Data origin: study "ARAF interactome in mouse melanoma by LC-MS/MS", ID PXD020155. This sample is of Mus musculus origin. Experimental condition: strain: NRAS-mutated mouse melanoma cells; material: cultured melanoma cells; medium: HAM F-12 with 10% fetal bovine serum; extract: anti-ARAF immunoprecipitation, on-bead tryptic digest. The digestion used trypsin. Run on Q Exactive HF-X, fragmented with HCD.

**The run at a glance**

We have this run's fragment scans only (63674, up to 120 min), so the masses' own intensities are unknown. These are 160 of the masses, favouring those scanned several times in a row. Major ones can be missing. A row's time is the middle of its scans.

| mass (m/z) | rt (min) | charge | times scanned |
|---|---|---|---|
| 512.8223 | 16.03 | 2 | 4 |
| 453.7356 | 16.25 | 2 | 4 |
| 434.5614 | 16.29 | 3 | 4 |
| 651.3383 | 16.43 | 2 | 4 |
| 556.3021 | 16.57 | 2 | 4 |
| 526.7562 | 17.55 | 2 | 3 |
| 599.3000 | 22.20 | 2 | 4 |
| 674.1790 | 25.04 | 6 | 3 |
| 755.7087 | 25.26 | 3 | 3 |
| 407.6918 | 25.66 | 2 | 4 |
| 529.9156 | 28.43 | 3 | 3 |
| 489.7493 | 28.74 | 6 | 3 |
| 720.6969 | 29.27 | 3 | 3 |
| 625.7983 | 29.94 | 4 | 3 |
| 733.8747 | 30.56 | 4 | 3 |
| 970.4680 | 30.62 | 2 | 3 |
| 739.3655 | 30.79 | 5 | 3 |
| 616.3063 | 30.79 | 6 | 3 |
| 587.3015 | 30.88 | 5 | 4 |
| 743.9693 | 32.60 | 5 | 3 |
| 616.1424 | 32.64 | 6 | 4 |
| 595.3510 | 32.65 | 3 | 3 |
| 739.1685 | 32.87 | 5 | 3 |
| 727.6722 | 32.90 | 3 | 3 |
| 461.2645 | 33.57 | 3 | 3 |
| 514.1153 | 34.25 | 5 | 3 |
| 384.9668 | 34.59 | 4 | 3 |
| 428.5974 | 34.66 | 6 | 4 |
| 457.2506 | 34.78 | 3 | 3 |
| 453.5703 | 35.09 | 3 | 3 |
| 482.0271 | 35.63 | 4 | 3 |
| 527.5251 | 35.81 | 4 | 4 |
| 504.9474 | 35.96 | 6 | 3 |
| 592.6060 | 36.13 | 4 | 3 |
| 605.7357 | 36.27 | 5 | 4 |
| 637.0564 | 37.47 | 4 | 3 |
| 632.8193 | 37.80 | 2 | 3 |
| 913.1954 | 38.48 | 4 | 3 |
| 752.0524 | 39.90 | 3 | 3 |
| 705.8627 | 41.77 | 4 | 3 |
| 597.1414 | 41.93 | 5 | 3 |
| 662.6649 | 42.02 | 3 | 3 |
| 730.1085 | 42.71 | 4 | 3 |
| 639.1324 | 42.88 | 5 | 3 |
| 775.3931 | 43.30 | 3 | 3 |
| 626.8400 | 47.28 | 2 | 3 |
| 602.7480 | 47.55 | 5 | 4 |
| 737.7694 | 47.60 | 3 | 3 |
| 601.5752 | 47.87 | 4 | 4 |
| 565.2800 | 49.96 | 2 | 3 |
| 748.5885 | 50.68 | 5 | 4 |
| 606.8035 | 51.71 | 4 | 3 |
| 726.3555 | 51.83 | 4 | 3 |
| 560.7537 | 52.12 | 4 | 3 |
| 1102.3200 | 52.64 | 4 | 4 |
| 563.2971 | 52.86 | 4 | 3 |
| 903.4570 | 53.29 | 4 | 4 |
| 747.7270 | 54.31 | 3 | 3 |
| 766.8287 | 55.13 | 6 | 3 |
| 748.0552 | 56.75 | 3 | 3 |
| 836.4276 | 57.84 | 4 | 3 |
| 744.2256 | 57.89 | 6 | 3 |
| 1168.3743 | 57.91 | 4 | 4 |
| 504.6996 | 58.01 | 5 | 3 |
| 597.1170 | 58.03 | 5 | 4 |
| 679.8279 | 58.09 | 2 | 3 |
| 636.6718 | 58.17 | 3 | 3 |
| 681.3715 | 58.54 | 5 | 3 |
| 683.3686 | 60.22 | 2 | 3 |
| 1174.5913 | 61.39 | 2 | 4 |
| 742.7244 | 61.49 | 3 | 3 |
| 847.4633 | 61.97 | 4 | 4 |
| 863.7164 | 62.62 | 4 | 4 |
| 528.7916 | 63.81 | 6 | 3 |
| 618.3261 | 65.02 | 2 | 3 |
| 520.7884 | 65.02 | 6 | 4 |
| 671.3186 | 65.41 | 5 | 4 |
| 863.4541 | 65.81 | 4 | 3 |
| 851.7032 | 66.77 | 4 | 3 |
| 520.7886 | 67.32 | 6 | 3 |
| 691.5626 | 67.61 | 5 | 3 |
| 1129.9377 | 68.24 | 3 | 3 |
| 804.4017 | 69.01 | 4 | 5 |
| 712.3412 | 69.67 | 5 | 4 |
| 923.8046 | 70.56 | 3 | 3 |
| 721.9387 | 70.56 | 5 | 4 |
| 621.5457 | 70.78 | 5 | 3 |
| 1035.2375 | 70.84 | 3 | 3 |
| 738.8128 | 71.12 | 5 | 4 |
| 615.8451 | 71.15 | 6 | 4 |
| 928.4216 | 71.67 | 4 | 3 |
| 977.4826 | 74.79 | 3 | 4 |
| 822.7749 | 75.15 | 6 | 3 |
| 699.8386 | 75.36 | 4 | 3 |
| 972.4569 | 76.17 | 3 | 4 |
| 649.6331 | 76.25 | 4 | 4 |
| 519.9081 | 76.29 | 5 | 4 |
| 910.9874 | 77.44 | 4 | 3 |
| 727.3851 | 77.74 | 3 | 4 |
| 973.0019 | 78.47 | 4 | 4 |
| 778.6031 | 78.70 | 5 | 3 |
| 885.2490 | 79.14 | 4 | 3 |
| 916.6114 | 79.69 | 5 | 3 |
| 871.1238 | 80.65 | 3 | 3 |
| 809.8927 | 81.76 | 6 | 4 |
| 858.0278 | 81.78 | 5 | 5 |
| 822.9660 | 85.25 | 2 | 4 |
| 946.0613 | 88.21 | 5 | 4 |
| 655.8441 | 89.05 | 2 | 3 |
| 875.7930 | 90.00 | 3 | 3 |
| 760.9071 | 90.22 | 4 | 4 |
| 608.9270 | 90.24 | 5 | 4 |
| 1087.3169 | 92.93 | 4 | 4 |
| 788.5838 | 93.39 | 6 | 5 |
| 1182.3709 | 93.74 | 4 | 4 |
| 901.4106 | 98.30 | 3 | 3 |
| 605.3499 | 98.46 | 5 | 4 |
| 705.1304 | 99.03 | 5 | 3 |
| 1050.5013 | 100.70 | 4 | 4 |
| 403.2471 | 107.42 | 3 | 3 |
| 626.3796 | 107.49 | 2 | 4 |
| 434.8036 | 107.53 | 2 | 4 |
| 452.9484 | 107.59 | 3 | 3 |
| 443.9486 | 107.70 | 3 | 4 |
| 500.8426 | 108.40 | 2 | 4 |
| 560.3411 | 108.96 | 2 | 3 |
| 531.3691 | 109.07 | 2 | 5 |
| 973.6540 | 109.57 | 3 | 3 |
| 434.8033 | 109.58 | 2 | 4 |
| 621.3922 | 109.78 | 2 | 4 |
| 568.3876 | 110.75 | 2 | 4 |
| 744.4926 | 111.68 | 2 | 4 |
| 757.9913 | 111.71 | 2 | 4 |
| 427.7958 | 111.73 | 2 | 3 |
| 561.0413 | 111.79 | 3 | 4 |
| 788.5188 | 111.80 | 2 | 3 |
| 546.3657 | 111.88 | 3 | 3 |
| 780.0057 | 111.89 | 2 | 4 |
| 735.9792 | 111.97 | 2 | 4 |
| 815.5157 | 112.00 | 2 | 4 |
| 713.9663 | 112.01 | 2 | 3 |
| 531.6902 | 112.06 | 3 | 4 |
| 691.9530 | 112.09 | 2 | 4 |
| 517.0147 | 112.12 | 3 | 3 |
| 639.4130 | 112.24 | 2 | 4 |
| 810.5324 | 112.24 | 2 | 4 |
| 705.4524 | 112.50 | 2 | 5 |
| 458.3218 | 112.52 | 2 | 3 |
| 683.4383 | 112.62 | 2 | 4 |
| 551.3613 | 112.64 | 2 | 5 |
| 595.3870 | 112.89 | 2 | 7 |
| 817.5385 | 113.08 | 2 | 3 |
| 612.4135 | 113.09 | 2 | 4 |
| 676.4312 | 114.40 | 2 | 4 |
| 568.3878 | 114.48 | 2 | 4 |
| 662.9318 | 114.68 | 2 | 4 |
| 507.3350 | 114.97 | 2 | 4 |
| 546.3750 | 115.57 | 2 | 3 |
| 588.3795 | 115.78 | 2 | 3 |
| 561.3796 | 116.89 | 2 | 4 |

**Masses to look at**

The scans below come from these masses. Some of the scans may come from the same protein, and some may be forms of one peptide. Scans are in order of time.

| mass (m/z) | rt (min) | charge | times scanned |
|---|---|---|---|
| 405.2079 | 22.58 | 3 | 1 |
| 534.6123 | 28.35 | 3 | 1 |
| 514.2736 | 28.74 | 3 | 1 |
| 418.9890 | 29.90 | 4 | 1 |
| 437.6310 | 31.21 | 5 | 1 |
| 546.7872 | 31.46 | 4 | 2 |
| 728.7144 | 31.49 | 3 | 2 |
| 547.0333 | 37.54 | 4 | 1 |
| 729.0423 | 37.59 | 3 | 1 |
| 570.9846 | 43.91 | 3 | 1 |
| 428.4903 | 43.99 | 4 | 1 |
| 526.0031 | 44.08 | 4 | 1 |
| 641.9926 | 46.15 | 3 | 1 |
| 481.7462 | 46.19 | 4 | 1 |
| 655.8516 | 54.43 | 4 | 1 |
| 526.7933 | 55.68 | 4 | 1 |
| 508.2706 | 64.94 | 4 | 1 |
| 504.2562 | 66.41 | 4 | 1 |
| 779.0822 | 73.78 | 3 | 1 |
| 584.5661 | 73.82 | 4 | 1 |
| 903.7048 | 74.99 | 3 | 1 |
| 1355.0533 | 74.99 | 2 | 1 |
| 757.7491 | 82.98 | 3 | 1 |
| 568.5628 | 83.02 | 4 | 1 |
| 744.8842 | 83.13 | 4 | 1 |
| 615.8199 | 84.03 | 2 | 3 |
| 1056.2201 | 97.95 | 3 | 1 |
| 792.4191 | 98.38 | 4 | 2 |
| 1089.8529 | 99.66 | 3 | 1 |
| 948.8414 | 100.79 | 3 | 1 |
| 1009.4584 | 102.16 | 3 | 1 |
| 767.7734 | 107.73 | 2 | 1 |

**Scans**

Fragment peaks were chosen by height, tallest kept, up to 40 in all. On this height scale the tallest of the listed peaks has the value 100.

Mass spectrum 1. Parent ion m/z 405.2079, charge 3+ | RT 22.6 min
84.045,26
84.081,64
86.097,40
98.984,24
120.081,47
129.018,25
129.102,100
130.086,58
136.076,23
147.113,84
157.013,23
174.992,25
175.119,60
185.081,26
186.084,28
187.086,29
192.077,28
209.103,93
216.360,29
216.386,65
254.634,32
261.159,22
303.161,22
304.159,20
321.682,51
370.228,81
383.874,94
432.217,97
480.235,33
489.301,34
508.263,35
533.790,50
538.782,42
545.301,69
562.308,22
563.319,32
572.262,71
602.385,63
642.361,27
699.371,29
Ranking:
- M[+15.9949]GRGPGPLQER	firm
Fragment annotation: y1 at 175.119 | y2 at 304.159 | y3 at 432.217 | y4 at 545.301 | y5 at 642.361 | y5²⁺ at 321.682 | y6 at 699.371 | y10²⁺ at 533.790 | b6 at 572.262 | b6-CH4SO at 508.263 | prec-CH4SO³⁺ at 383.874 | imm E-H2O at 84.045 | imm L/I at 86.097

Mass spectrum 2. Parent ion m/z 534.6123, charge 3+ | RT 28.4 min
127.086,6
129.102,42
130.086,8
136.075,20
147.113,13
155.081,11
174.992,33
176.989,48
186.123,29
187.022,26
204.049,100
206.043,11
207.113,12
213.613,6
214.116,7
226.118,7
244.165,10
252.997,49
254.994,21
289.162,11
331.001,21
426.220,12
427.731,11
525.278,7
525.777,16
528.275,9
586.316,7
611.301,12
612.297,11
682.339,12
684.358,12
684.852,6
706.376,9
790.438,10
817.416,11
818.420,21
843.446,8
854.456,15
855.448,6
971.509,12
Ranking:
- AYQDRLAYLHSHK	good
Fragment annotation: y1 at 147.113 | y7 at 855.448 | y11²⁺ at 684.358 | b7 at 818.420 | y1-H2O at 129.102 | y1-NH3 at 130.086 | a2 at 207.113 | imm Y at 136.075
Likely co-fragmented peptide: TSFRPVEVAGQHGGR (3+), giving y3 at 289.162 | y4 at 426.220 | y6 at 611.301 | y7 at 682.339 | b7 at 817.416

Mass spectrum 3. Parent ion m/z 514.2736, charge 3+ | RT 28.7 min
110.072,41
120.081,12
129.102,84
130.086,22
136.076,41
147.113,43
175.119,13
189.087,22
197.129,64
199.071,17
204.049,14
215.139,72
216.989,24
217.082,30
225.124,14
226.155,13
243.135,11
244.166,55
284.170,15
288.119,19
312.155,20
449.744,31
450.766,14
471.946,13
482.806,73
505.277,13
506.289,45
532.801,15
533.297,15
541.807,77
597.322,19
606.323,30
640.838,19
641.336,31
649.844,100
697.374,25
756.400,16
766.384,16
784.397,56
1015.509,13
Ranking:
- ELSEALTRNGVSHK	firm
Fragment annotation: y1 at 147.113 | y2 at 284.170 | y6 at 641.336 | y8²⁺ at 449.744 | y9²⁺ at 506.289 | y10²⁺ at 541.807 | y11²⁺ at 606.323 | y12²⁺ at 649.844 | b2 at 243.135 | y1-H2O at 129.102 | y1-NH3 at 130.086 | y10-H2O²⁺ at 532.801 | y10-NH3²⁺ at 533.297 | y11-H2O²⁺ at 597.322 | y12-H2O²⁺ at 640.838 | y13-H2O²⁺ at 697.374 | b2-H2O at 225.124 | b3-H2O at 312.155 | a2 at 215.139 | internal SE-CO at 189.087 | internal SE-H2O at 199.071 | internal SE at 217.082 | internal SEA at 288.119 | imm H at 110.072

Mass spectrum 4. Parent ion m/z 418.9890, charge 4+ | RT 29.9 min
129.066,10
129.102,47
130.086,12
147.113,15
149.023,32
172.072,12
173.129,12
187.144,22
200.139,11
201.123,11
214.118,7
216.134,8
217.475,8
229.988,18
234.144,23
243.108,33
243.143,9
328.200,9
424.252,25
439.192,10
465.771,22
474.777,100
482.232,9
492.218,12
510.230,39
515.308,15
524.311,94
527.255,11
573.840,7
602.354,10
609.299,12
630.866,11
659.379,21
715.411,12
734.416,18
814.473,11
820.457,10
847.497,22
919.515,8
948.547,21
Ranking:
- AGNLGGGVVTIERSKSK	firm
Fragment annotation: y1 at 147.113 | y2 at 234.144 | y6 at 734.416 | y7 at 847.497 | y7²⁺ at 424.252 | y8 at 948.547 | y8²⁺ at 474.777 | y9²⁺ at 524.311 | y10²⁺ at 573.840 | y11²⁺ at 602.354 | y12²⁺ at 630.866 | y13²⁺ at 659.379 | b2 at 129.066 | b3 at 243.108 | b7 at 527.255 | y1-H2O at 129.102 | y1-NH3 at 130.086 | y2-H2O at 216.134 | y8-H2O²⁺ at 465.771 | y9-H2O²⁺ at 515.308 | b7-NH3 at 510.230 | b8-NH3 at 609.299 | internal GN at 172.072 | internal VT-CO at 173.129 | internal VT at 201.123 | internal GGV at 214.118

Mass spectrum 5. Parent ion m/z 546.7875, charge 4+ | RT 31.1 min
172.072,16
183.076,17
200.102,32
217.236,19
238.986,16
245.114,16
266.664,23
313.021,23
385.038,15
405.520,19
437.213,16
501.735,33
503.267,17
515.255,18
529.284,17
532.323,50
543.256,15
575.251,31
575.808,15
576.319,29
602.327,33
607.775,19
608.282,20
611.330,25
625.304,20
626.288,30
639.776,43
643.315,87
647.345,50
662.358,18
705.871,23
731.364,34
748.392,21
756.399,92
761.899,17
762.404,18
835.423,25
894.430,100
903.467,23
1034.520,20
Ranking:
- NGFTLHRNPIAQSTDGARTK	good
Fragment annotation: y5 at 532.323 | y5²⁺ at 266.664 | y6 at 647.345 | y7 at 748.392 | y8 at 835.423 | y10 at 1034.520 | b2 at 172.072 | b10²⁺ at 575.808 | b11²⁺ at 611.330 | y7-NH3 at 731.364 | b5-H2O at 515.255 | b11-H2O²⁺ at 602.327

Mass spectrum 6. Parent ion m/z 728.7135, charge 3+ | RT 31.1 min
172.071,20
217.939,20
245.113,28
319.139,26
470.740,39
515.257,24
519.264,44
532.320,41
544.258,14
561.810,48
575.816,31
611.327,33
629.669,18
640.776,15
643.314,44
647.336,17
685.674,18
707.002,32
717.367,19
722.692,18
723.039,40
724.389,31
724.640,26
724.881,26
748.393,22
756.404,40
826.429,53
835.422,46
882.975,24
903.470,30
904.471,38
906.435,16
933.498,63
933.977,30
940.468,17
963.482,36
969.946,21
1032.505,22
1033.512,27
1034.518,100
The same neutral mass as scan 5, in a different charge state and at about the same time. Recurring here: that scan's b2, b11²⁺, y5, y7, y8 and y10.
Ranking:
- NGFTLHRNPIAQSTDGARTK	firm
Fragment annotation: y5 at 532.320 | y7 at 748.393 | y8 at 835.422 | y9 at 963.482 | y10 at 1034.518 | y16²⁺ at 882.975 | y17²⁺ at 933.498 | b2 at 172.071 | b3 at 319.139 | b7 at 826.429 | b8 at 940.468 | b8²⁺ at 470.740 | b9²⁺ at 519.264 | b11²⁺ at 611.327 | b5-H2O at 515.257 | prec-NH3³⁺ at 723.039

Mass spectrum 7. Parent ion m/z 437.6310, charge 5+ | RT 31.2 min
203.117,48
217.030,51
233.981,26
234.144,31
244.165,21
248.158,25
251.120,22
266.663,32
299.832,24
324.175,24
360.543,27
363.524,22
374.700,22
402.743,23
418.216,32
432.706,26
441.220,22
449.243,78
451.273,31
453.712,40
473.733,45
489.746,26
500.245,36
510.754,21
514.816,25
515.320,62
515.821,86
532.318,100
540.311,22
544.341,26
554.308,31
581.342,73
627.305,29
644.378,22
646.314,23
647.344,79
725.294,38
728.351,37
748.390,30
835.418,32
Same neutral mass as scan 6, in a different charge state and at about the same time. Shared peaks include scan 6's y5, y7 and y8.
Ranking:
- NGFTLHRNPIAQSTDGARTK	good
Fragment annotation: y2 at 248.158 | y5 at 532.318 | y5²⁺ at 266.663 | y6 at 647.344 | y6²⁺ at 324.175 | y7 at 748.390 | y7²⁺ at 374.700 | y8 at 835.418 | y8²⁺ at 418.216 | y9-NH3²⁺ at 473.733 | b9-NH3²⁺ at 510.754

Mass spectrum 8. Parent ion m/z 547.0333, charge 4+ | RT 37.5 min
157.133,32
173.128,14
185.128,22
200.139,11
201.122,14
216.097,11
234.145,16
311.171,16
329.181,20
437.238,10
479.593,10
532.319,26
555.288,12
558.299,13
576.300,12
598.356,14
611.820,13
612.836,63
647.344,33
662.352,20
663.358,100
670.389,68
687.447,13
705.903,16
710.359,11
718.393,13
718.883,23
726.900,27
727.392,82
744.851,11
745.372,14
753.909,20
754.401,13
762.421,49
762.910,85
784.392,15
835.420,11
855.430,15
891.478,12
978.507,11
Relative to scan 5, the neutral mass is about 0.98 Da heavier. The peaks in common include that scan's y5, y6 and y8. Moved by the same mass, divided by the ion's charge: that scan's b10²⁺ to 576.300, b11²⁺ to 611.820.
Ranking:
- N[+0.9840]GFTLHRNPIAQSTDGARTK	fair
- NGFTLHRN[+0.9840]PIAQSTDGARTK	speculative
Fragment annotation (best match): y5 at 532.319 | y6 at 647.344 | y8 at 835.420 | b10²⁺ at 576.300 | b11²⁺ at 611.820 | b13-H2O²⁺ at 710.359

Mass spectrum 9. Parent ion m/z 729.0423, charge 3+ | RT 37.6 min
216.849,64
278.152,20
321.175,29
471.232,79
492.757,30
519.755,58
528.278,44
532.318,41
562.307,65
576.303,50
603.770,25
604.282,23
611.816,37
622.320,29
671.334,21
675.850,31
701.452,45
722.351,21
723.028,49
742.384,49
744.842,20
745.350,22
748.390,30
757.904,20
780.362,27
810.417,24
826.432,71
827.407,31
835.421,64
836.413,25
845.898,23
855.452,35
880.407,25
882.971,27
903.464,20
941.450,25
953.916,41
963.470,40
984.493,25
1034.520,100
Against scan 5, the neutral mass is about 0.98 Da heavier. The peaks in common include that scan's y5, y7, y8 and y10. Shifted by that mass, divided by the ion's charge: scan 5's b10²⁺ to 576.303, b11²⁺ to 611.816.
Ranking:
- N[+0.9840]GFTLHRNPIAQSTDGARTK	good
Fragment annotation: y5 at 532.318 | y7 at 748.390 | y8 at 835.421 | y9 at 963.470 | y10 at 1034.520 | y14²⁺ at 757.904 | y15²⁺ at 826.432 | y16²⁺ at 882.971 | b7 at 827.407 | b8 at 941.450 | b8²⁺ at 471.232 | b9²⁺ at 519.755 | b10²⁺ at 576.303 | b11²⁺ at 611.816 | b12²⁺ at 675.850 | y13-NH3²⁺ at 671.334 | prec-H2O³⁺ at 723.028

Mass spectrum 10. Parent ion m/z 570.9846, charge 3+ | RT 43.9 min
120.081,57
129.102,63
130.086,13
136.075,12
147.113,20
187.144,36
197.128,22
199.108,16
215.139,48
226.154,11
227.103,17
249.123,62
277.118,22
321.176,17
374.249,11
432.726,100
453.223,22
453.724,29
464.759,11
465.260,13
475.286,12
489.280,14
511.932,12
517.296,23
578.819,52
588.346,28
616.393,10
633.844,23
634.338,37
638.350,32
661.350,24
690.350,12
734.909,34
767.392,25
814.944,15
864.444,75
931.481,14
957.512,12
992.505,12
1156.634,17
Ranking:
- ELALQPKDDIVDRAK	firm
Fragment annotation: y1 at 147.113 | y3 at 374.249 | y4 at 489.280 | y5 at 588.346 | y8 at 931.481 | y10 at 1156.634 | y10²⁺ at 578.819 | y13²⁺ at 734.909 | y1-H2O at 129.102 | y1-NH3 at 130.086 | y11-H2O²⁺ at 633.844 | y11-NH3²⁺ at 634.338 | b9-H2O at 992.505 | a2 at 215.139

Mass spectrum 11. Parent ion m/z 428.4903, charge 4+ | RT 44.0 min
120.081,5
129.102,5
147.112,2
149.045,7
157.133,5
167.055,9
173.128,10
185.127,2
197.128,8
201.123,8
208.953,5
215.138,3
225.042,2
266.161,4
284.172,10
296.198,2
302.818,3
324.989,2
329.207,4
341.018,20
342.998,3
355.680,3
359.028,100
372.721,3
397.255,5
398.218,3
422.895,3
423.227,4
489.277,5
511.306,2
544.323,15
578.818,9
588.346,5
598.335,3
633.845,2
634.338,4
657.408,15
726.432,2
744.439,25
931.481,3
Same neutral mass as scan 10, in a different charge state and at about the same time. The peaks in common include that scan's y1, y4, y5, y8 and y10²⁺.
Ranking:
- ELALQPKDDIVDRAK	good
Fragment annotation: y1 at 147.112 | y4 at 489.277 | y5 at 588.346 | y8 at 931.481 | y10²⁺ at 578.818 | y1-H2O at 129.102 | y2-NH3 at 201.123 | y11-H2O²⁺ at 633.845 | y11-NH3²⁺ at 634.338 | a2 at 215.138
Likely co-fragmented peptide: LSIFIHK (2+), giving y2 at 284.172 | y3 at 397.255 | y4 at 544.323 | y5 at 657.408 | y6 at 744.439

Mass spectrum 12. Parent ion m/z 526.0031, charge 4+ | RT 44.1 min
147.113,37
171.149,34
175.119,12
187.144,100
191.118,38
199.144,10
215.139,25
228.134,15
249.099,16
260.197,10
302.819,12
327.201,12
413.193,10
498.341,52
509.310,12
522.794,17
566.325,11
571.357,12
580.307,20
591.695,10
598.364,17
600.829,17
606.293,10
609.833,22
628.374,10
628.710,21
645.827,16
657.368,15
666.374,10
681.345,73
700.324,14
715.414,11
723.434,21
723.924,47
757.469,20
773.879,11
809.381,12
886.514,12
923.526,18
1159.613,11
Ranking:
- AFQHAFSTNDCSRNVYIK	good
Fragment annotation: y1 at 147.113 | y2 at 260.197 | y10²⁺ at 606.293 | y12²⁺ at 700.324 | y13²⁺ at 773.879 | y14²⁺ at 809.381 | a2 at 191.118

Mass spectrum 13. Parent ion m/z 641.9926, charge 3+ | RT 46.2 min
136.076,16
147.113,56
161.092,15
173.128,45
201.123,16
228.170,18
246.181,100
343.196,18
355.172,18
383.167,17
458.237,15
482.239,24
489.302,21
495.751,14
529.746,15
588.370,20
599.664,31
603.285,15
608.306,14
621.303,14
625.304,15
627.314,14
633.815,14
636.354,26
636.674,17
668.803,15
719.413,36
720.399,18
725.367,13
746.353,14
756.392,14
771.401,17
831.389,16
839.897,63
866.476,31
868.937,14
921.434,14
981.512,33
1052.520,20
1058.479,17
Ranking:
- TSGHVDKFADFMVKDVK	firm
Fragment annotation: y1 at 147.113 | y2 at 246.181 | y4 at 489.302 | y5 at 588.370 | y6 at 719.413 | y7 at 866.476 | y8 at 981.512 | y13²⁺ at 771.401 | y16³⁺ at 608.306 | b4 at 383.167 | b5 at 482.239 | b7 at 725.367 | b10 at 1058.479 | b10²⁺ at 529.746 | b11²⁺ at 603.285 | b12²⁺ at 668.803 | b15²⁺ at 839.897 | y2-H2O at 228.170 | y3-H2O at 343.196 | b15-NH3²⁺ at 831.389 | a2 at 161.092 | a4 at 355.172

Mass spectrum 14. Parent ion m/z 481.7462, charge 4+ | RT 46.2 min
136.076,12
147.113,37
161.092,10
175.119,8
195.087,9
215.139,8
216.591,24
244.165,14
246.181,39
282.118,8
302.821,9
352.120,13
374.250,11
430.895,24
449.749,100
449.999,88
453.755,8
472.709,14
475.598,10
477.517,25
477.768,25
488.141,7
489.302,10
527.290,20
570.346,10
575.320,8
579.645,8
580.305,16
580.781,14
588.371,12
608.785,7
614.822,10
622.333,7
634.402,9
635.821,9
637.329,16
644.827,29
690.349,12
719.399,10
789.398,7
Same neutral mass as scan 13, in a different charge state and at about the same time. Shared peaks include that scan's y1, y2, y4 and y5.
Ranking:
- TSGHVDKFADFMVKDVK	good
Fragment annotation: y1 at 147.113 | y2 at 246.181 | y4 at 489.302 | y5 at 588.371 | a2 at 161.092

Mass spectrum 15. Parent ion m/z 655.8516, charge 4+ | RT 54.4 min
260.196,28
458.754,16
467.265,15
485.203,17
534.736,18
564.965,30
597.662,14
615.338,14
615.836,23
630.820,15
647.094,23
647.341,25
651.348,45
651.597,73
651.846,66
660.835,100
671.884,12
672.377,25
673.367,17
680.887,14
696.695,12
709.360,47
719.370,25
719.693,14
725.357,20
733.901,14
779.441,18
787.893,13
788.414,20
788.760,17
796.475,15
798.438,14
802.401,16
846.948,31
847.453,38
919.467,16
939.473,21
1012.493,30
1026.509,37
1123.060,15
Ranking:
- QELGRVIHLSNLPHSGYSDSAVLK	good
Fragment annotation: y2 at 260.196 | y9 at 939.473 | y10 at 1026.509 | y12²⁺ at 630.820 | y15²⁺ at 787.893 | b8²⁺ at 467.265 | b12²⁺ at 680.887 | y6-NH3 at 615.338 | b7-NH3 at 779.441 | b8-NH3²⁺ at 458.754 | b11-NH3²⁺ at 615.836 | b12-H2O²⁺ at 671.884 | b12-NH3²⁺ at 672.377 | b21-NH3²⁺ at 1123.060 | prec-H2O⁴⁺ at 651.348 | prec-NH3⁴⁺ at 651.597 | prec-NH3⁴⁺ isotope at 651.846

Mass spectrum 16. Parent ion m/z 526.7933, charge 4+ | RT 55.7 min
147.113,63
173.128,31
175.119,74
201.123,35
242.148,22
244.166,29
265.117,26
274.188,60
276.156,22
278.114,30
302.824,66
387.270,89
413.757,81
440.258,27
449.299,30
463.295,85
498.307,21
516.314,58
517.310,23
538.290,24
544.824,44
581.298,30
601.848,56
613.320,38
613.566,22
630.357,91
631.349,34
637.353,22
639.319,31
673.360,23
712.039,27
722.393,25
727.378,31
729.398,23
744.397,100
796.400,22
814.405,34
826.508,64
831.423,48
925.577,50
Ranking:
- KTRIIDVVYNASNNELVR	firm
Fragment annotation: y1 at 175.119 | y2 at 274.188 | y3 at 387.270 | y4 at 516.314 | y5 at 630.357 | y6 at 744.397 | y7 at 831.423 | b7 at 826.508 | b7²⁺ at 413.757 | b8 at 925.577 | b8²⁺ at 463.295 | b9²⁺ at 544.824 | b10²⁺ at 601.848 | y4-H2O at 498.307 | y5-NH3 at 613.320 | y6-NH3 at 727.378 | y7-NH3 at 814.405 | b13-NH3²⁺ at 729.398 | internal YN at 278.114

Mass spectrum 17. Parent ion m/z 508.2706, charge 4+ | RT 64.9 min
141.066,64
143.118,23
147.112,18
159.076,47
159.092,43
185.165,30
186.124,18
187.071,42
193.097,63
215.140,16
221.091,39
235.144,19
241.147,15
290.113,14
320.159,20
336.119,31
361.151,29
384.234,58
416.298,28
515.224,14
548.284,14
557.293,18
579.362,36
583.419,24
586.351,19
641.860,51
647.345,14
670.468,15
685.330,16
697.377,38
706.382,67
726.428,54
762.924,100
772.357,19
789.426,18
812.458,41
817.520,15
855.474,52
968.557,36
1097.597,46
Ranking:
- ADGYVLEGKELEFYLRK	firm
Fragment annotation: y1 at 147.112 | y3 at 416.298 | y4 at 579.362 | y5 at 726.428 | y6 at 855.474 | y7 at 968.557 | y8 at 1097.597 | y10²⁺ at 641.860 | y11²⁺ at 706.382 | y12²⁺ at 762.924 | y13²⁺ at 812.458 | b2 at 187.071 | y11-H2O²⁺ at 697.377 | a2 at 159.076 | internal GK at 186.124 | internal GY-CO at 193.097 | internal GY at 221.091 | internal GYV at 320.159 | internal DGY at 336.119

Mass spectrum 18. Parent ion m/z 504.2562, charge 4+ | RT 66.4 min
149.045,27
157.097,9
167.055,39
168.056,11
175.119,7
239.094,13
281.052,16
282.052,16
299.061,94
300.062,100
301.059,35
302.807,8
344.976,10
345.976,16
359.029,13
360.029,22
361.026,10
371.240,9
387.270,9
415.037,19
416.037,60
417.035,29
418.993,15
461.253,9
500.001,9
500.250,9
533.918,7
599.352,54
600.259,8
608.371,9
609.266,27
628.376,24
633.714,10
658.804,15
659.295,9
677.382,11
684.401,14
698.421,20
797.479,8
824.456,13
Ranking:
- TRIIDVVYNASNNELVR, carrying a calcium ion in place of two protons (+37.947 Da) at an undetermined site	tentative
Fragment annotation: y1 at 175.119 | y3 at 387.270 | y10²⁺ at 609.266 | y11²⁺ at 658.804 | b3 at 371.240 | b5 at 599.352 | b6 at 698.421 | b7 at 797.479 | y10-H2O²⁺ at 600.259 | prec-NH3⁴⁺ at 500.001 | prec-NH3⁴⁺ isotope at 500.250

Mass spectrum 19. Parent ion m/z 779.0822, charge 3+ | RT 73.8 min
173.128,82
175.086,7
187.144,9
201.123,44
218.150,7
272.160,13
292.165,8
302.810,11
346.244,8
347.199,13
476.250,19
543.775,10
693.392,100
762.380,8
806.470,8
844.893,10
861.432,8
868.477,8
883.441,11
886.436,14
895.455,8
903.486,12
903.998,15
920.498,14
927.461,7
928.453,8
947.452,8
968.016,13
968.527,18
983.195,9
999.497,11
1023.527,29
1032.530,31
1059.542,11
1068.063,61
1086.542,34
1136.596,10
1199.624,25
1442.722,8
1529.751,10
Ranking:
- SLAEEALRTDILCNLPSYKAK	firm
Fragment annotation: y2 at 218.150 | y3 at 346.244 | y6 at 693.392 | y6²⁺ at 347.199 | y7 at 806.470 | y9 at 1023.527 | y10 at 1136.596 | y16²⁺ at 903.486 | y17²⁺ at 968.016 | y18²⁺ at 1032.530 | y19²⁺ at 1068.063 | b2 at 201.123 | b3 at 272.160 | b10 at 1086.542 | b10²⁺ at 543.775 | b11 at 1199.624 | b14 at 1529.751 | b19²⁺ at 1059.542 | a2 at 173.128 | internal YK at 292.165 | internal PSYK at 476.250

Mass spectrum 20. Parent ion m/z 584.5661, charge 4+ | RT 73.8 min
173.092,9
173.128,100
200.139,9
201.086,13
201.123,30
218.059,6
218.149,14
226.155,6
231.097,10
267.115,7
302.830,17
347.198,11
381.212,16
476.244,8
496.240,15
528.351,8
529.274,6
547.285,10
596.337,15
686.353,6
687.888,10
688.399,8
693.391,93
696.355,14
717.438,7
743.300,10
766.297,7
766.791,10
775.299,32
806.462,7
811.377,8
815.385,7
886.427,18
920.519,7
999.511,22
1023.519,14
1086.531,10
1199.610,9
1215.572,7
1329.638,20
Same neutral mass as scan 19, in a different charge state and at about the same time. Recurring here: scan 19's b2, b10, b11, y2, y6, y6²⁺, y7 and y9.
Ranking:
- SLAEEALRTDILCNLPSYKAK	good
Fragment annotation: y2 at 218.149 | y5 at 596.337 | y6 at 693.391 | y6²⁺ at 347.198 | y7 at 806.462 | y8 at 920.519 | y9 at 1023.519 | b2 at 201.123 | b10 at 1086.531 | b11 at 1199.610 | y2-H2O at 200.139 | b7-H2O at 696.355 | a2 at 173.128 | internal AE-CO at 173.092 | internal AE at 201.086 | internal CN at 218.059 | internal PSYK at 476.244 | internal PSYKA at 547.285

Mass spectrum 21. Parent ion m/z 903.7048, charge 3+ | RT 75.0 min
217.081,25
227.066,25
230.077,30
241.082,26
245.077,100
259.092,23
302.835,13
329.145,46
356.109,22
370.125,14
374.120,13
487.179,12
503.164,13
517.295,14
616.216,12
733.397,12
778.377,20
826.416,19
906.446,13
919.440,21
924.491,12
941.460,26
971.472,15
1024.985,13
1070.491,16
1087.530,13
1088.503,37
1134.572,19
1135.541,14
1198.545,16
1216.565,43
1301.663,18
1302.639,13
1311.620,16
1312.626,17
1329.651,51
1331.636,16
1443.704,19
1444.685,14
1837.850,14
Ranking:
- ESYELRYFQINQDEEEEEDED	good
Fragment annotation: b2 at 217.081 | b6 at 778.377 | b8 at 1088.503 | b9 at 1216.565 | b10 at 1329.651 | b11 at 1443.704 | y2-H2O at 245.077 | b8-H2O at 1070.491 | b9-H2O at 1198.545 | b10-H2O at 1311.620 | b10-NH3 at 1312.626 | a10 at 1301.663 | internal EE-H2O at 241.082 | internal EE at 259.092 | internal DEE-H2O at 356.109 | internal DEE at 374.120 | internal NQDE at 487.179 | internal DEEE at 503.164

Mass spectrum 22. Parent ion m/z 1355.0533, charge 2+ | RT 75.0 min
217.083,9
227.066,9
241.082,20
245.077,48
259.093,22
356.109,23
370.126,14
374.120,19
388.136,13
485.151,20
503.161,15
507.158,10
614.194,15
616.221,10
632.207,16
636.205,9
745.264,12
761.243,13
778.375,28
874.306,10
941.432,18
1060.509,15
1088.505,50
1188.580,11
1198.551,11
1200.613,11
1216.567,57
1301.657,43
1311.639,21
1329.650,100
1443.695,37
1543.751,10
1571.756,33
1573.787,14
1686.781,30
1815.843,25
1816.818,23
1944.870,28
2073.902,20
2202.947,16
Same neutral mass as scan 21, at another charge and at about the same time. The peaks in common include that scan's b2, b6, b8, b9, b10 and b11.
Ranking:
- ESYELRYFQINQDEEEEEDED	firm
Fragment annotation: y4 at 507.158 | y5 at 636.205 | b2 at 217.083 | b6 at 778.375 | b7 at 941.432 | b8 at 1088.505 | b9 at 1216.567 | b10 at 1329.650 | b11 at 1443.695 | b12 at 1571.756 | b13 at 1686.781 | b15 at 1944.870 | b16 at 2073.902 | b17 at 2202.947 | y2-H2O at 245.077 | b9-H2O at 1198.551 | b10-H2O at 1311.639 | a8 at 1060.509 | a10 at 1301.657 | a12 at 1543.751 | internal EE-H2O at 241.082 | internal EE at 259.093 | internal DEE-H2O at 356.109 | internal EEE-H2O at 370.126 | internal DEE at 374.120 | internal EEE at 388.136 | internal DEEE at 503.161

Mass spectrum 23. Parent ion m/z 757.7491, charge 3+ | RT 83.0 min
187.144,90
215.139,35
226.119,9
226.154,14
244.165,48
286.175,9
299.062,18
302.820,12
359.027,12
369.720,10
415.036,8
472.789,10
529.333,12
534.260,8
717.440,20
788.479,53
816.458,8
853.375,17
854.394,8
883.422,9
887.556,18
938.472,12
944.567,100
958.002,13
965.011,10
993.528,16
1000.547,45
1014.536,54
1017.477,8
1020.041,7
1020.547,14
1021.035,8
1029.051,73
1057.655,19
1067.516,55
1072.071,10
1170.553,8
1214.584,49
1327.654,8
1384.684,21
Ranking:
- TLAFERGYEFLGVAFRGLPK	firm
Fragment annotation: y2 at 244.165 | y6 at 717.440 | y7 at 788.479 | y8 at 887.556 | y9 at 944.567 | y9²⁺ at 472.789 | y10 at 1057.655 | y10²⁺ at 529.333 | y17²⁺ at 993.528 | y18²⁺ at 1029.051 | b2 at 215.139 | b3 at 286.175 | b8 at 938.472 | b9 at 1067.516 | b9²⁺ at 534.260 | b10 at 1214.584 | b11 at 1327.654 | b12 at 1384.684 | b17²⁺ at 958.002 | b18²⁺ at 1014.536 | y2-H2O at 226.154 | y18-H2O²⁺ at 1020.041 | y18-NH3²⁺ at 1020.547 | a2 at 187.144

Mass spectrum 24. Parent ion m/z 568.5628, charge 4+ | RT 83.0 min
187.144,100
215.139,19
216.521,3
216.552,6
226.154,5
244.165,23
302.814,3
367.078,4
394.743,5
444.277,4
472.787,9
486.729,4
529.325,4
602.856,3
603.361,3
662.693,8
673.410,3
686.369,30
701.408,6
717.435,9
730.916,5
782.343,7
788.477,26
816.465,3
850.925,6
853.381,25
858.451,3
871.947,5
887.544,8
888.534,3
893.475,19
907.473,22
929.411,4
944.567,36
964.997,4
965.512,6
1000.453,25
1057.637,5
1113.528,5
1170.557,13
Same neutral mass as scan 23, in a different charge state and at about the same time. The peaks in common include that scan's b2, y2, y6, y7, y8, y9, y9²⁺ and y10²⁺.
Ranking:
- TLAFERGYEFLGVAFRGLPK	good
Fragment annotation: y2 at 244.165 | y6 at 717.435 | y7 at 788.477 | y7²⁺ at 394.743 | y8 at 887.544 | y8²⁺ at 444.277 | y9 at 944.567 | y9²⁺ at 472.787 | y10²⁺ at 529.325 | y11²⁺ at 602.856 | y17³⁺ at 662.693 | y18³⁺ at 686.369 | b2 at 215.139 | y2-H2O at 226.154 | a2 at 187.144 | y11²⁺ isotope at 603.361

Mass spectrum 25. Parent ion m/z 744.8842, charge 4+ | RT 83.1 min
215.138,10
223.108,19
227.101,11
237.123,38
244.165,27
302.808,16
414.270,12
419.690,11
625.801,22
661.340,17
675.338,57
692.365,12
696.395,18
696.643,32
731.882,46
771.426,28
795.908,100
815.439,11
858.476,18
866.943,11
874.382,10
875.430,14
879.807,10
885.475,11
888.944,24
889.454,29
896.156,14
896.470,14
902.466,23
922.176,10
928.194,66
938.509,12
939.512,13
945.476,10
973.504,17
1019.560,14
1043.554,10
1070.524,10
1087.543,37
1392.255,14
Ranking:
- ATGLHFRHTDNVIQWLNAMDEIGLPK	good
Fragment annotation: y2 at 244.165 | y4 at 414.270 | y7 at 771.426 | y8 at 902.466 | y9 at 973.504 | y10 at 1087.543 | b11²⁺ at 625.801 | b12²⁺ at 675.338 | b13²⁺ at 731.882 | b14²⁺ at 795.908 | b15²⁺ at 888.944 | b16²⁺ at 945.476 | b18³⁺ at 692.365 | y10-NH3 at 1070.524

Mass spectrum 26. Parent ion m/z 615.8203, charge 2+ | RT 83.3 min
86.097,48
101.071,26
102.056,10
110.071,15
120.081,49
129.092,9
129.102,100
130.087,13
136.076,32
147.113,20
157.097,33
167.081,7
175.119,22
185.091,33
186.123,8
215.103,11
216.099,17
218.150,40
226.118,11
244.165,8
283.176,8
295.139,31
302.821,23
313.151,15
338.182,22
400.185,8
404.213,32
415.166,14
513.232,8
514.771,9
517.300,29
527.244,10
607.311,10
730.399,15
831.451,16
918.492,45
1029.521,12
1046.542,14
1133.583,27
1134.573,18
Ranking: unidentified

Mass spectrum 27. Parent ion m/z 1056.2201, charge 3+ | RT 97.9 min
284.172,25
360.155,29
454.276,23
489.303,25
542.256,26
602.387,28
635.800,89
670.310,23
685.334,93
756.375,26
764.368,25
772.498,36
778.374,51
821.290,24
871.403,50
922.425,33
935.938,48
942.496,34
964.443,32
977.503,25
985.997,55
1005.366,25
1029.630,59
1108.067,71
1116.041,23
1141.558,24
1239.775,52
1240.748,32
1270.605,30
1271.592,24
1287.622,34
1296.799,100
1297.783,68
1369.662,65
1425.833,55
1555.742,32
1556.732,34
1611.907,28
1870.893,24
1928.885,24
Ranking:
- IGFSEGRHAWEVWWEGPLGTVAVIGIATK	good
Fragment annotation: y5 at 489.303 | y6 at 602.387 | y8 at 772.498 | y11 at 1029.630 | y13 at 1239.775 | y14 at 1296.799 | y15 at 1425.833 | y16 at 1611.907 | b10 at 1141.558 | b11 at 1270.605 | b11²⁺ at 635.800 | b12 at 1369.662 | b12²⁺ at 685.334 | b13 at 1555.742 | b13²⁺ at 778.374 | b15²⁺ at 935.938 | b16²⁺ at 964.443

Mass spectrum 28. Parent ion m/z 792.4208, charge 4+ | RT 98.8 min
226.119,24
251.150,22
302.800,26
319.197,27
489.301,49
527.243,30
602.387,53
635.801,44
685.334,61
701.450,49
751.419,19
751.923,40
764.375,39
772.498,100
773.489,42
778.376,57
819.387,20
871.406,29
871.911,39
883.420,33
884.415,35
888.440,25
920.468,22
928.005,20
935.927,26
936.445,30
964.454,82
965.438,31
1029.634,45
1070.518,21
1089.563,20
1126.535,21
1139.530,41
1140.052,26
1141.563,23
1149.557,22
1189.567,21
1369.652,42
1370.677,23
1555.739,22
Same neutral mass as scan 27, at another charge. Recurring here: scan 27's b13, b13²⁺, b15²⁺, b16²⁺, y5, y6, y8 and y11.
Ranking:
- IGFSEGRHAWEVWWEGPLGTVAVIGIATK	good
Fragment annotation: y3 at 319.197 | y5 at 489.301 | y6 at 602.387 | y7 at 701.450 | y8 at 772.498 | y11 at 1029.634 | b10 at 1141.563 | b11²⁺ at 635.801 | b12 at 1369.652 | b12²⁺ at 685.334 | b13 at 1555.739 | b13²⁺ at 778.376 | b14²⁺ at 871.406 | b15²⁺ at 935.927 | b16²⁺ at 964.454 | b20-H2O²⁺ at 1139.530 | b20-NH3²⁺ at 1140.052 | b21-NH3²⁺ at 1189.567 | b14²⁺ isotope at 871.911

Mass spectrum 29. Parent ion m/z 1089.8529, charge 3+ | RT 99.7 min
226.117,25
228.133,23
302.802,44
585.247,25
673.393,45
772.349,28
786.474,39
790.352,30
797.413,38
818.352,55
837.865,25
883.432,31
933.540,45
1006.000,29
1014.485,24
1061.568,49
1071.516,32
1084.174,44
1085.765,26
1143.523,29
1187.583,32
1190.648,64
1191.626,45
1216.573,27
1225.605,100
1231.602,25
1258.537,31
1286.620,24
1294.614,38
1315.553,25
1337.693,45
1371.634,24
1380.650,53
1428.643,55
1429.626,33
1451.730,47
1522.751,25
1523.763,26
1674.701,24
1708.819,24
Ranking:
- FTLDCTHPVEDGIMDAANFEQFLQERIK	good
Fragment annotation: y5 at 673.393 | y6 at 786.474 | y7 at 933.540 | y9 at 1190.648 | y13²⁺ at 797.413 | y21²⁺ at 1225.605 | b7 at 818.352 | b9 at 1014.485 | b10 at 1143.523 | b11 at 1258.537 | b12 at 1315.553 | b13 at 1428.643 | b15 at 1674.701 | b15²⁺ at 837.865 | a7 at 790.352 | prec-NH3³⁺ at 1084.174

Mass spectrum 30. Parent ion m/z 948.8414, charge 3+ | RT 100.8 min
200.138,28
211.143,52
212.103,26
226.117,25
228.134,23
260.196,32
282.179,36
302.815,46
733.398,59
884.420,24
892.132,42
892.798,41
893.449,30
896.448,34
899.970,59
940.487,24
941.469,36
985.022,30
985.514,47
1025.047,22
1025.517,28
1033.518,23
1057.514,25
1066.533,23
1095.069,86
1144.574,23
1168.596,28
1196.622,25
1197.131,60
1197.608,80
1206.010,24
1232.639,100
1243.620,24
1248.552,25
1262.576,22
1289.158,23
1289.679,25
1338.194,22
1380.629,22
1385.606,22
Ranking:
- AVPLAGFGYGLPISRLYAQYFQGDLK	good
Fragment annotation: y2 at 260.196 | y15²⁺ at 899.970 | y17²⁺ at 985.022 | y19²⁺ at 1095.069 | y20²⁺ at 1168.596 | y21²⁺ at 1197.131 | y22²⁺ at 1232.639 | y23²⁺ at 1289.158 | y24³⁺ at 892.132 | internal PLA at 282.179

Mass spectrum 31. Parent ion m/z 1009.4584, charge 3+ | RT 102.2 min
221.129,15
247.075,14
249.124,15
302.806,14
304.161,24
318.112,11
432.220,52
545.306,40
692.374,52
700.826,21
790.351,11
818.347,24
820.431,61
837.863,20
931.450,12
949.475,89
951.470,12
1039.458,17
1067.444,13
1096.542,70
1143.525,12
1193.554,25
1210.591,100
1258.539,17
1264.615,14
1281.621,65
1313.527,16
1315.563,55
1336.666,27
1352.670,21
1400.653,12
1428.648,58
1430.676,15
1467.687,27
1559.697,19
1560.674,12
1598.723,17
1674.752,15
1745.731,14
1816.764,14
Relative to scan 29, the neutral mass is about 241.18 Da lighter. Shared peaks include scan 29's b7, b10, b11, b12, b13 and b15²⁺. Shifted by that mass: scan 29's y5 to 432.220 (y3 here), y9 to 949.475 (y7 here).
Ranking:
- FTLDCTHPVEDGIMDAANFEQFLQER	firm
Fragment annotation: y2 at 304.161 | y3 at 432.220 | y4 at 545.306 | y5 at 692.374 | y6 at 820.431 | y7 at 949.475 | y8 at 1096.542 | y9 at 1210.591 | y10 at 1281.621 | y11 at 1352.670 | y12 at 1467.687 | y13 at 1598.723 | b2 at 249.124 | b7 at 818.347 | b10 at 1143.525 | b11 at 1258.539 | b12 at 1315.563 | b13 at 1428.648 | b14 at 1559.697 | b15²⁺ at 837.863 | b16 at 1745.731 | b19²⁺ at 1039.458 | y9-NH3 at 1193.554 | a2 at 221.129 | a7 at 790.351 | a13 at 1400.653 | internal MD at 247.075 | internal MDA at 318.112

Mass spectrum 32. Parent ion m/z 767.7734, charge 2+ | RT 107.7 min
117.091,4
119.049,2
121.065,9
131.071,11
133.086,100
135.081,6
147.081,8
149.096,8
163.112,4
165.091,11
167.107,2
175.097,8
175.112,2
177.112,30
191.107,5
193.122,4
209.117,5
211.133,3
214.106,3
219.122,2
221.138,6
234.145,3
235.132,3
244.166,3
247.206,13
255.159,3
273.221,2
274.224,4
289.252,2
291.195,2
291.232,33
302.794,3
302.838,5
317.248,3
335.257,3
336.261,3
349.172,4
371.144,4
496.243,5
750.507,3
Ranking: unknown

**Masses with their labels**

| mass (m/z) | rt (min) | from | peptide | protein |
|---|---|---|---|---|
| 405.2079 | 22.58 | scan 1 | M[+15.9949]GRGPGPLQER | Matr3 |
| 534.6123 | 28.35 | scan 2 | AYQDRLAYLHSHK | Iqgap1 |
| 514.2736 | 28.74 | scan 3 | ELSEALTRNGVSHK | Gars1 |
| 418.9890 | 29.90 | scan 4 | AGNLGGGVVTIERSKSK | Rpl22 |
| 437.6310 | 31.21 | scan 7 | NGFTLHRNPIAQSTDGARTK | Fbxo45 |
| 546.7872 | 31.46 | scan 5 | NGFTLHRNPIAQSTDGARTK | Fbxo45 |
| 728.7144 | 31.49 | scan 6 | NGFTLHRNPIAQSTDGARTK | Fbxo45 |
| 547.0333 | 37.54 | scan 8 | N[+0.9840]GFTLHRNPIAQSTDGARTK (uncertain) | Fbxo45, if the peptide is right |
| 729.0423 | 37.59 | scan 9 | N[+0.9840]GFTLHRNPIAQSTDGARTK | Fbxo45 |
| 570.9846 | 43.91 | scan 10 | ELALQPKDDIVDRAK | Gars1 |
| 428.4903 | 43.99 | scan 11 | ELALQPKDDIVDRAK | Gars1 |
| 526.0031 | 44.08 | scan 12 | AFQHAFSTNDCSRNVYIK | Fbxo45 |
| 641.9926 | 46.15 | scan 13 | TSGHVDKFADFMVKDVK | Gars1 |
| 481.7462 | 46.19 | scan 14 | TSGHVDKFADFMVKDVK | Gars1 |
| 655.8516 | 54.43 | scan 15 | QELGRVIHLSNLPHSGYSDSAVLK | Matr3 |
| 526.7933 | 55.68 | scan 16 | KTRIIDVVYNASNNELVR | Rps8 |
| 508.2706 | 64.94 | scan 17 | ADGYVLEGKELEFYLRK | Rps8 |
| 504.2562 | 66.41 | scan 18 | TRIIDVVYNASNNELVR + a calcium ion in place of two protons (+37.947 Da) (site open) (only a guess) | Rps8, if the peptide is right |
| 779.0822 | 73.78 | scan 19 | SLAEEALRTDILCNLPSYKAK | Fbxo45 |
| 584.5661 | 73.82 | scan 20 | SLAEEALRTDILCNLPSYKAK | Fbxo45 |
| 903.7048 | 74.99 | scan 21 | ESYELRYFQINQDEEEEEDED | Rpl22 |
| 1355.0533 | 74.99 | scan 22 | ESYELRYFQINQDEEEEEDED | Rpl22 |
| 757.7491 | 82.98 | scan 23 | TLAFERGYEFLGVAFRGLPK | Fbxo45 |
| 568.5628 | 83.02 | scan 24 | TLAFERGYEFLGVAFRGLPK | Fbxo45 |
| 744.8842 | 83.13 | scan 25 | ATGLHFRHTDNVIQWLNAMDEIGLPK | Iqgap1 |
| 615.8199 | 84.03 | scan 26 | not assigned | - |
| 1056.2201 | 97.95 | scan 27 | IGFSEGRHAWEVWWEGPLGTVAVIGIATK | Fbxo45 |
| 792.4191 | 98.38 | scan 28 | IGFSEGRHAWEVWWEGPLGTVAVIGIATK | Fbxo45 |
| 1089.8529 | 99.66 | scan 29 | FTLDCTHPVEDGIMDAANFEQFLQERIK | Rpl22 |
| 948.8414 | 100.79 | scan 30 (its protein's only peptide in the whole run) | AVPLAGFGYGLPISRLYAQYFQGDLK | Pdk1 (rests on one peptide) |
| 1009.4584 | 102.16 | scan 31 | FTLDCTHPVEDGIMDAANFEQFLQER | Rpl22 |
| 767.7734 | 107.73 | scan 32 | not assigned | - |

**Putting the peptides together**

- Scans 1 and 15: 2 peptides of Matrin-3 (Matr3, Q8K310). These scans cover residues 253-263 and 492-515 of its 846 residues.
- Scans 2 and 25: 2 peptides of Ras GTPase-activating-like protein IQGAP1 (Iqgap1, Q9JKF1). These scans cover residues 105-130 and 794-806 of its 1657 residues.
- Scans 3, 10, 11, 13 and 14: 3 peptides of Glycine--tRNA ligase (Gars1, Q9CZD3). These scans cover residues 99-113, 181-197 and 623-636 of its 729 residues.
- Scans 4, 21, 22, 29 and 31: 4 peptides of Large ribosomal subunit protein eL22 (Rpl22, P67984). These scans cover residues 21-48, 53-69 and 108-128 of its 128 residues.
- Scans 5, 6, 7, 9, 12, 19, 20, 23, 24, 27 and 28: 5 peptides of F-box/SPRY domain-containing protein 1 (Fbxo45, Q8K3B1). These scans cover residues 86-106, 109-126, 128-176 and 240-259 of its 286 residues. Scan 8 may belong here too.
- Scans 16 and 17: 2 peptides of Small ribosomal subunit protein eS8 (Rps8, P62242). These scans cover residues 75-92 and 185-201 of its 208 residues. Scan 18 may belong here too.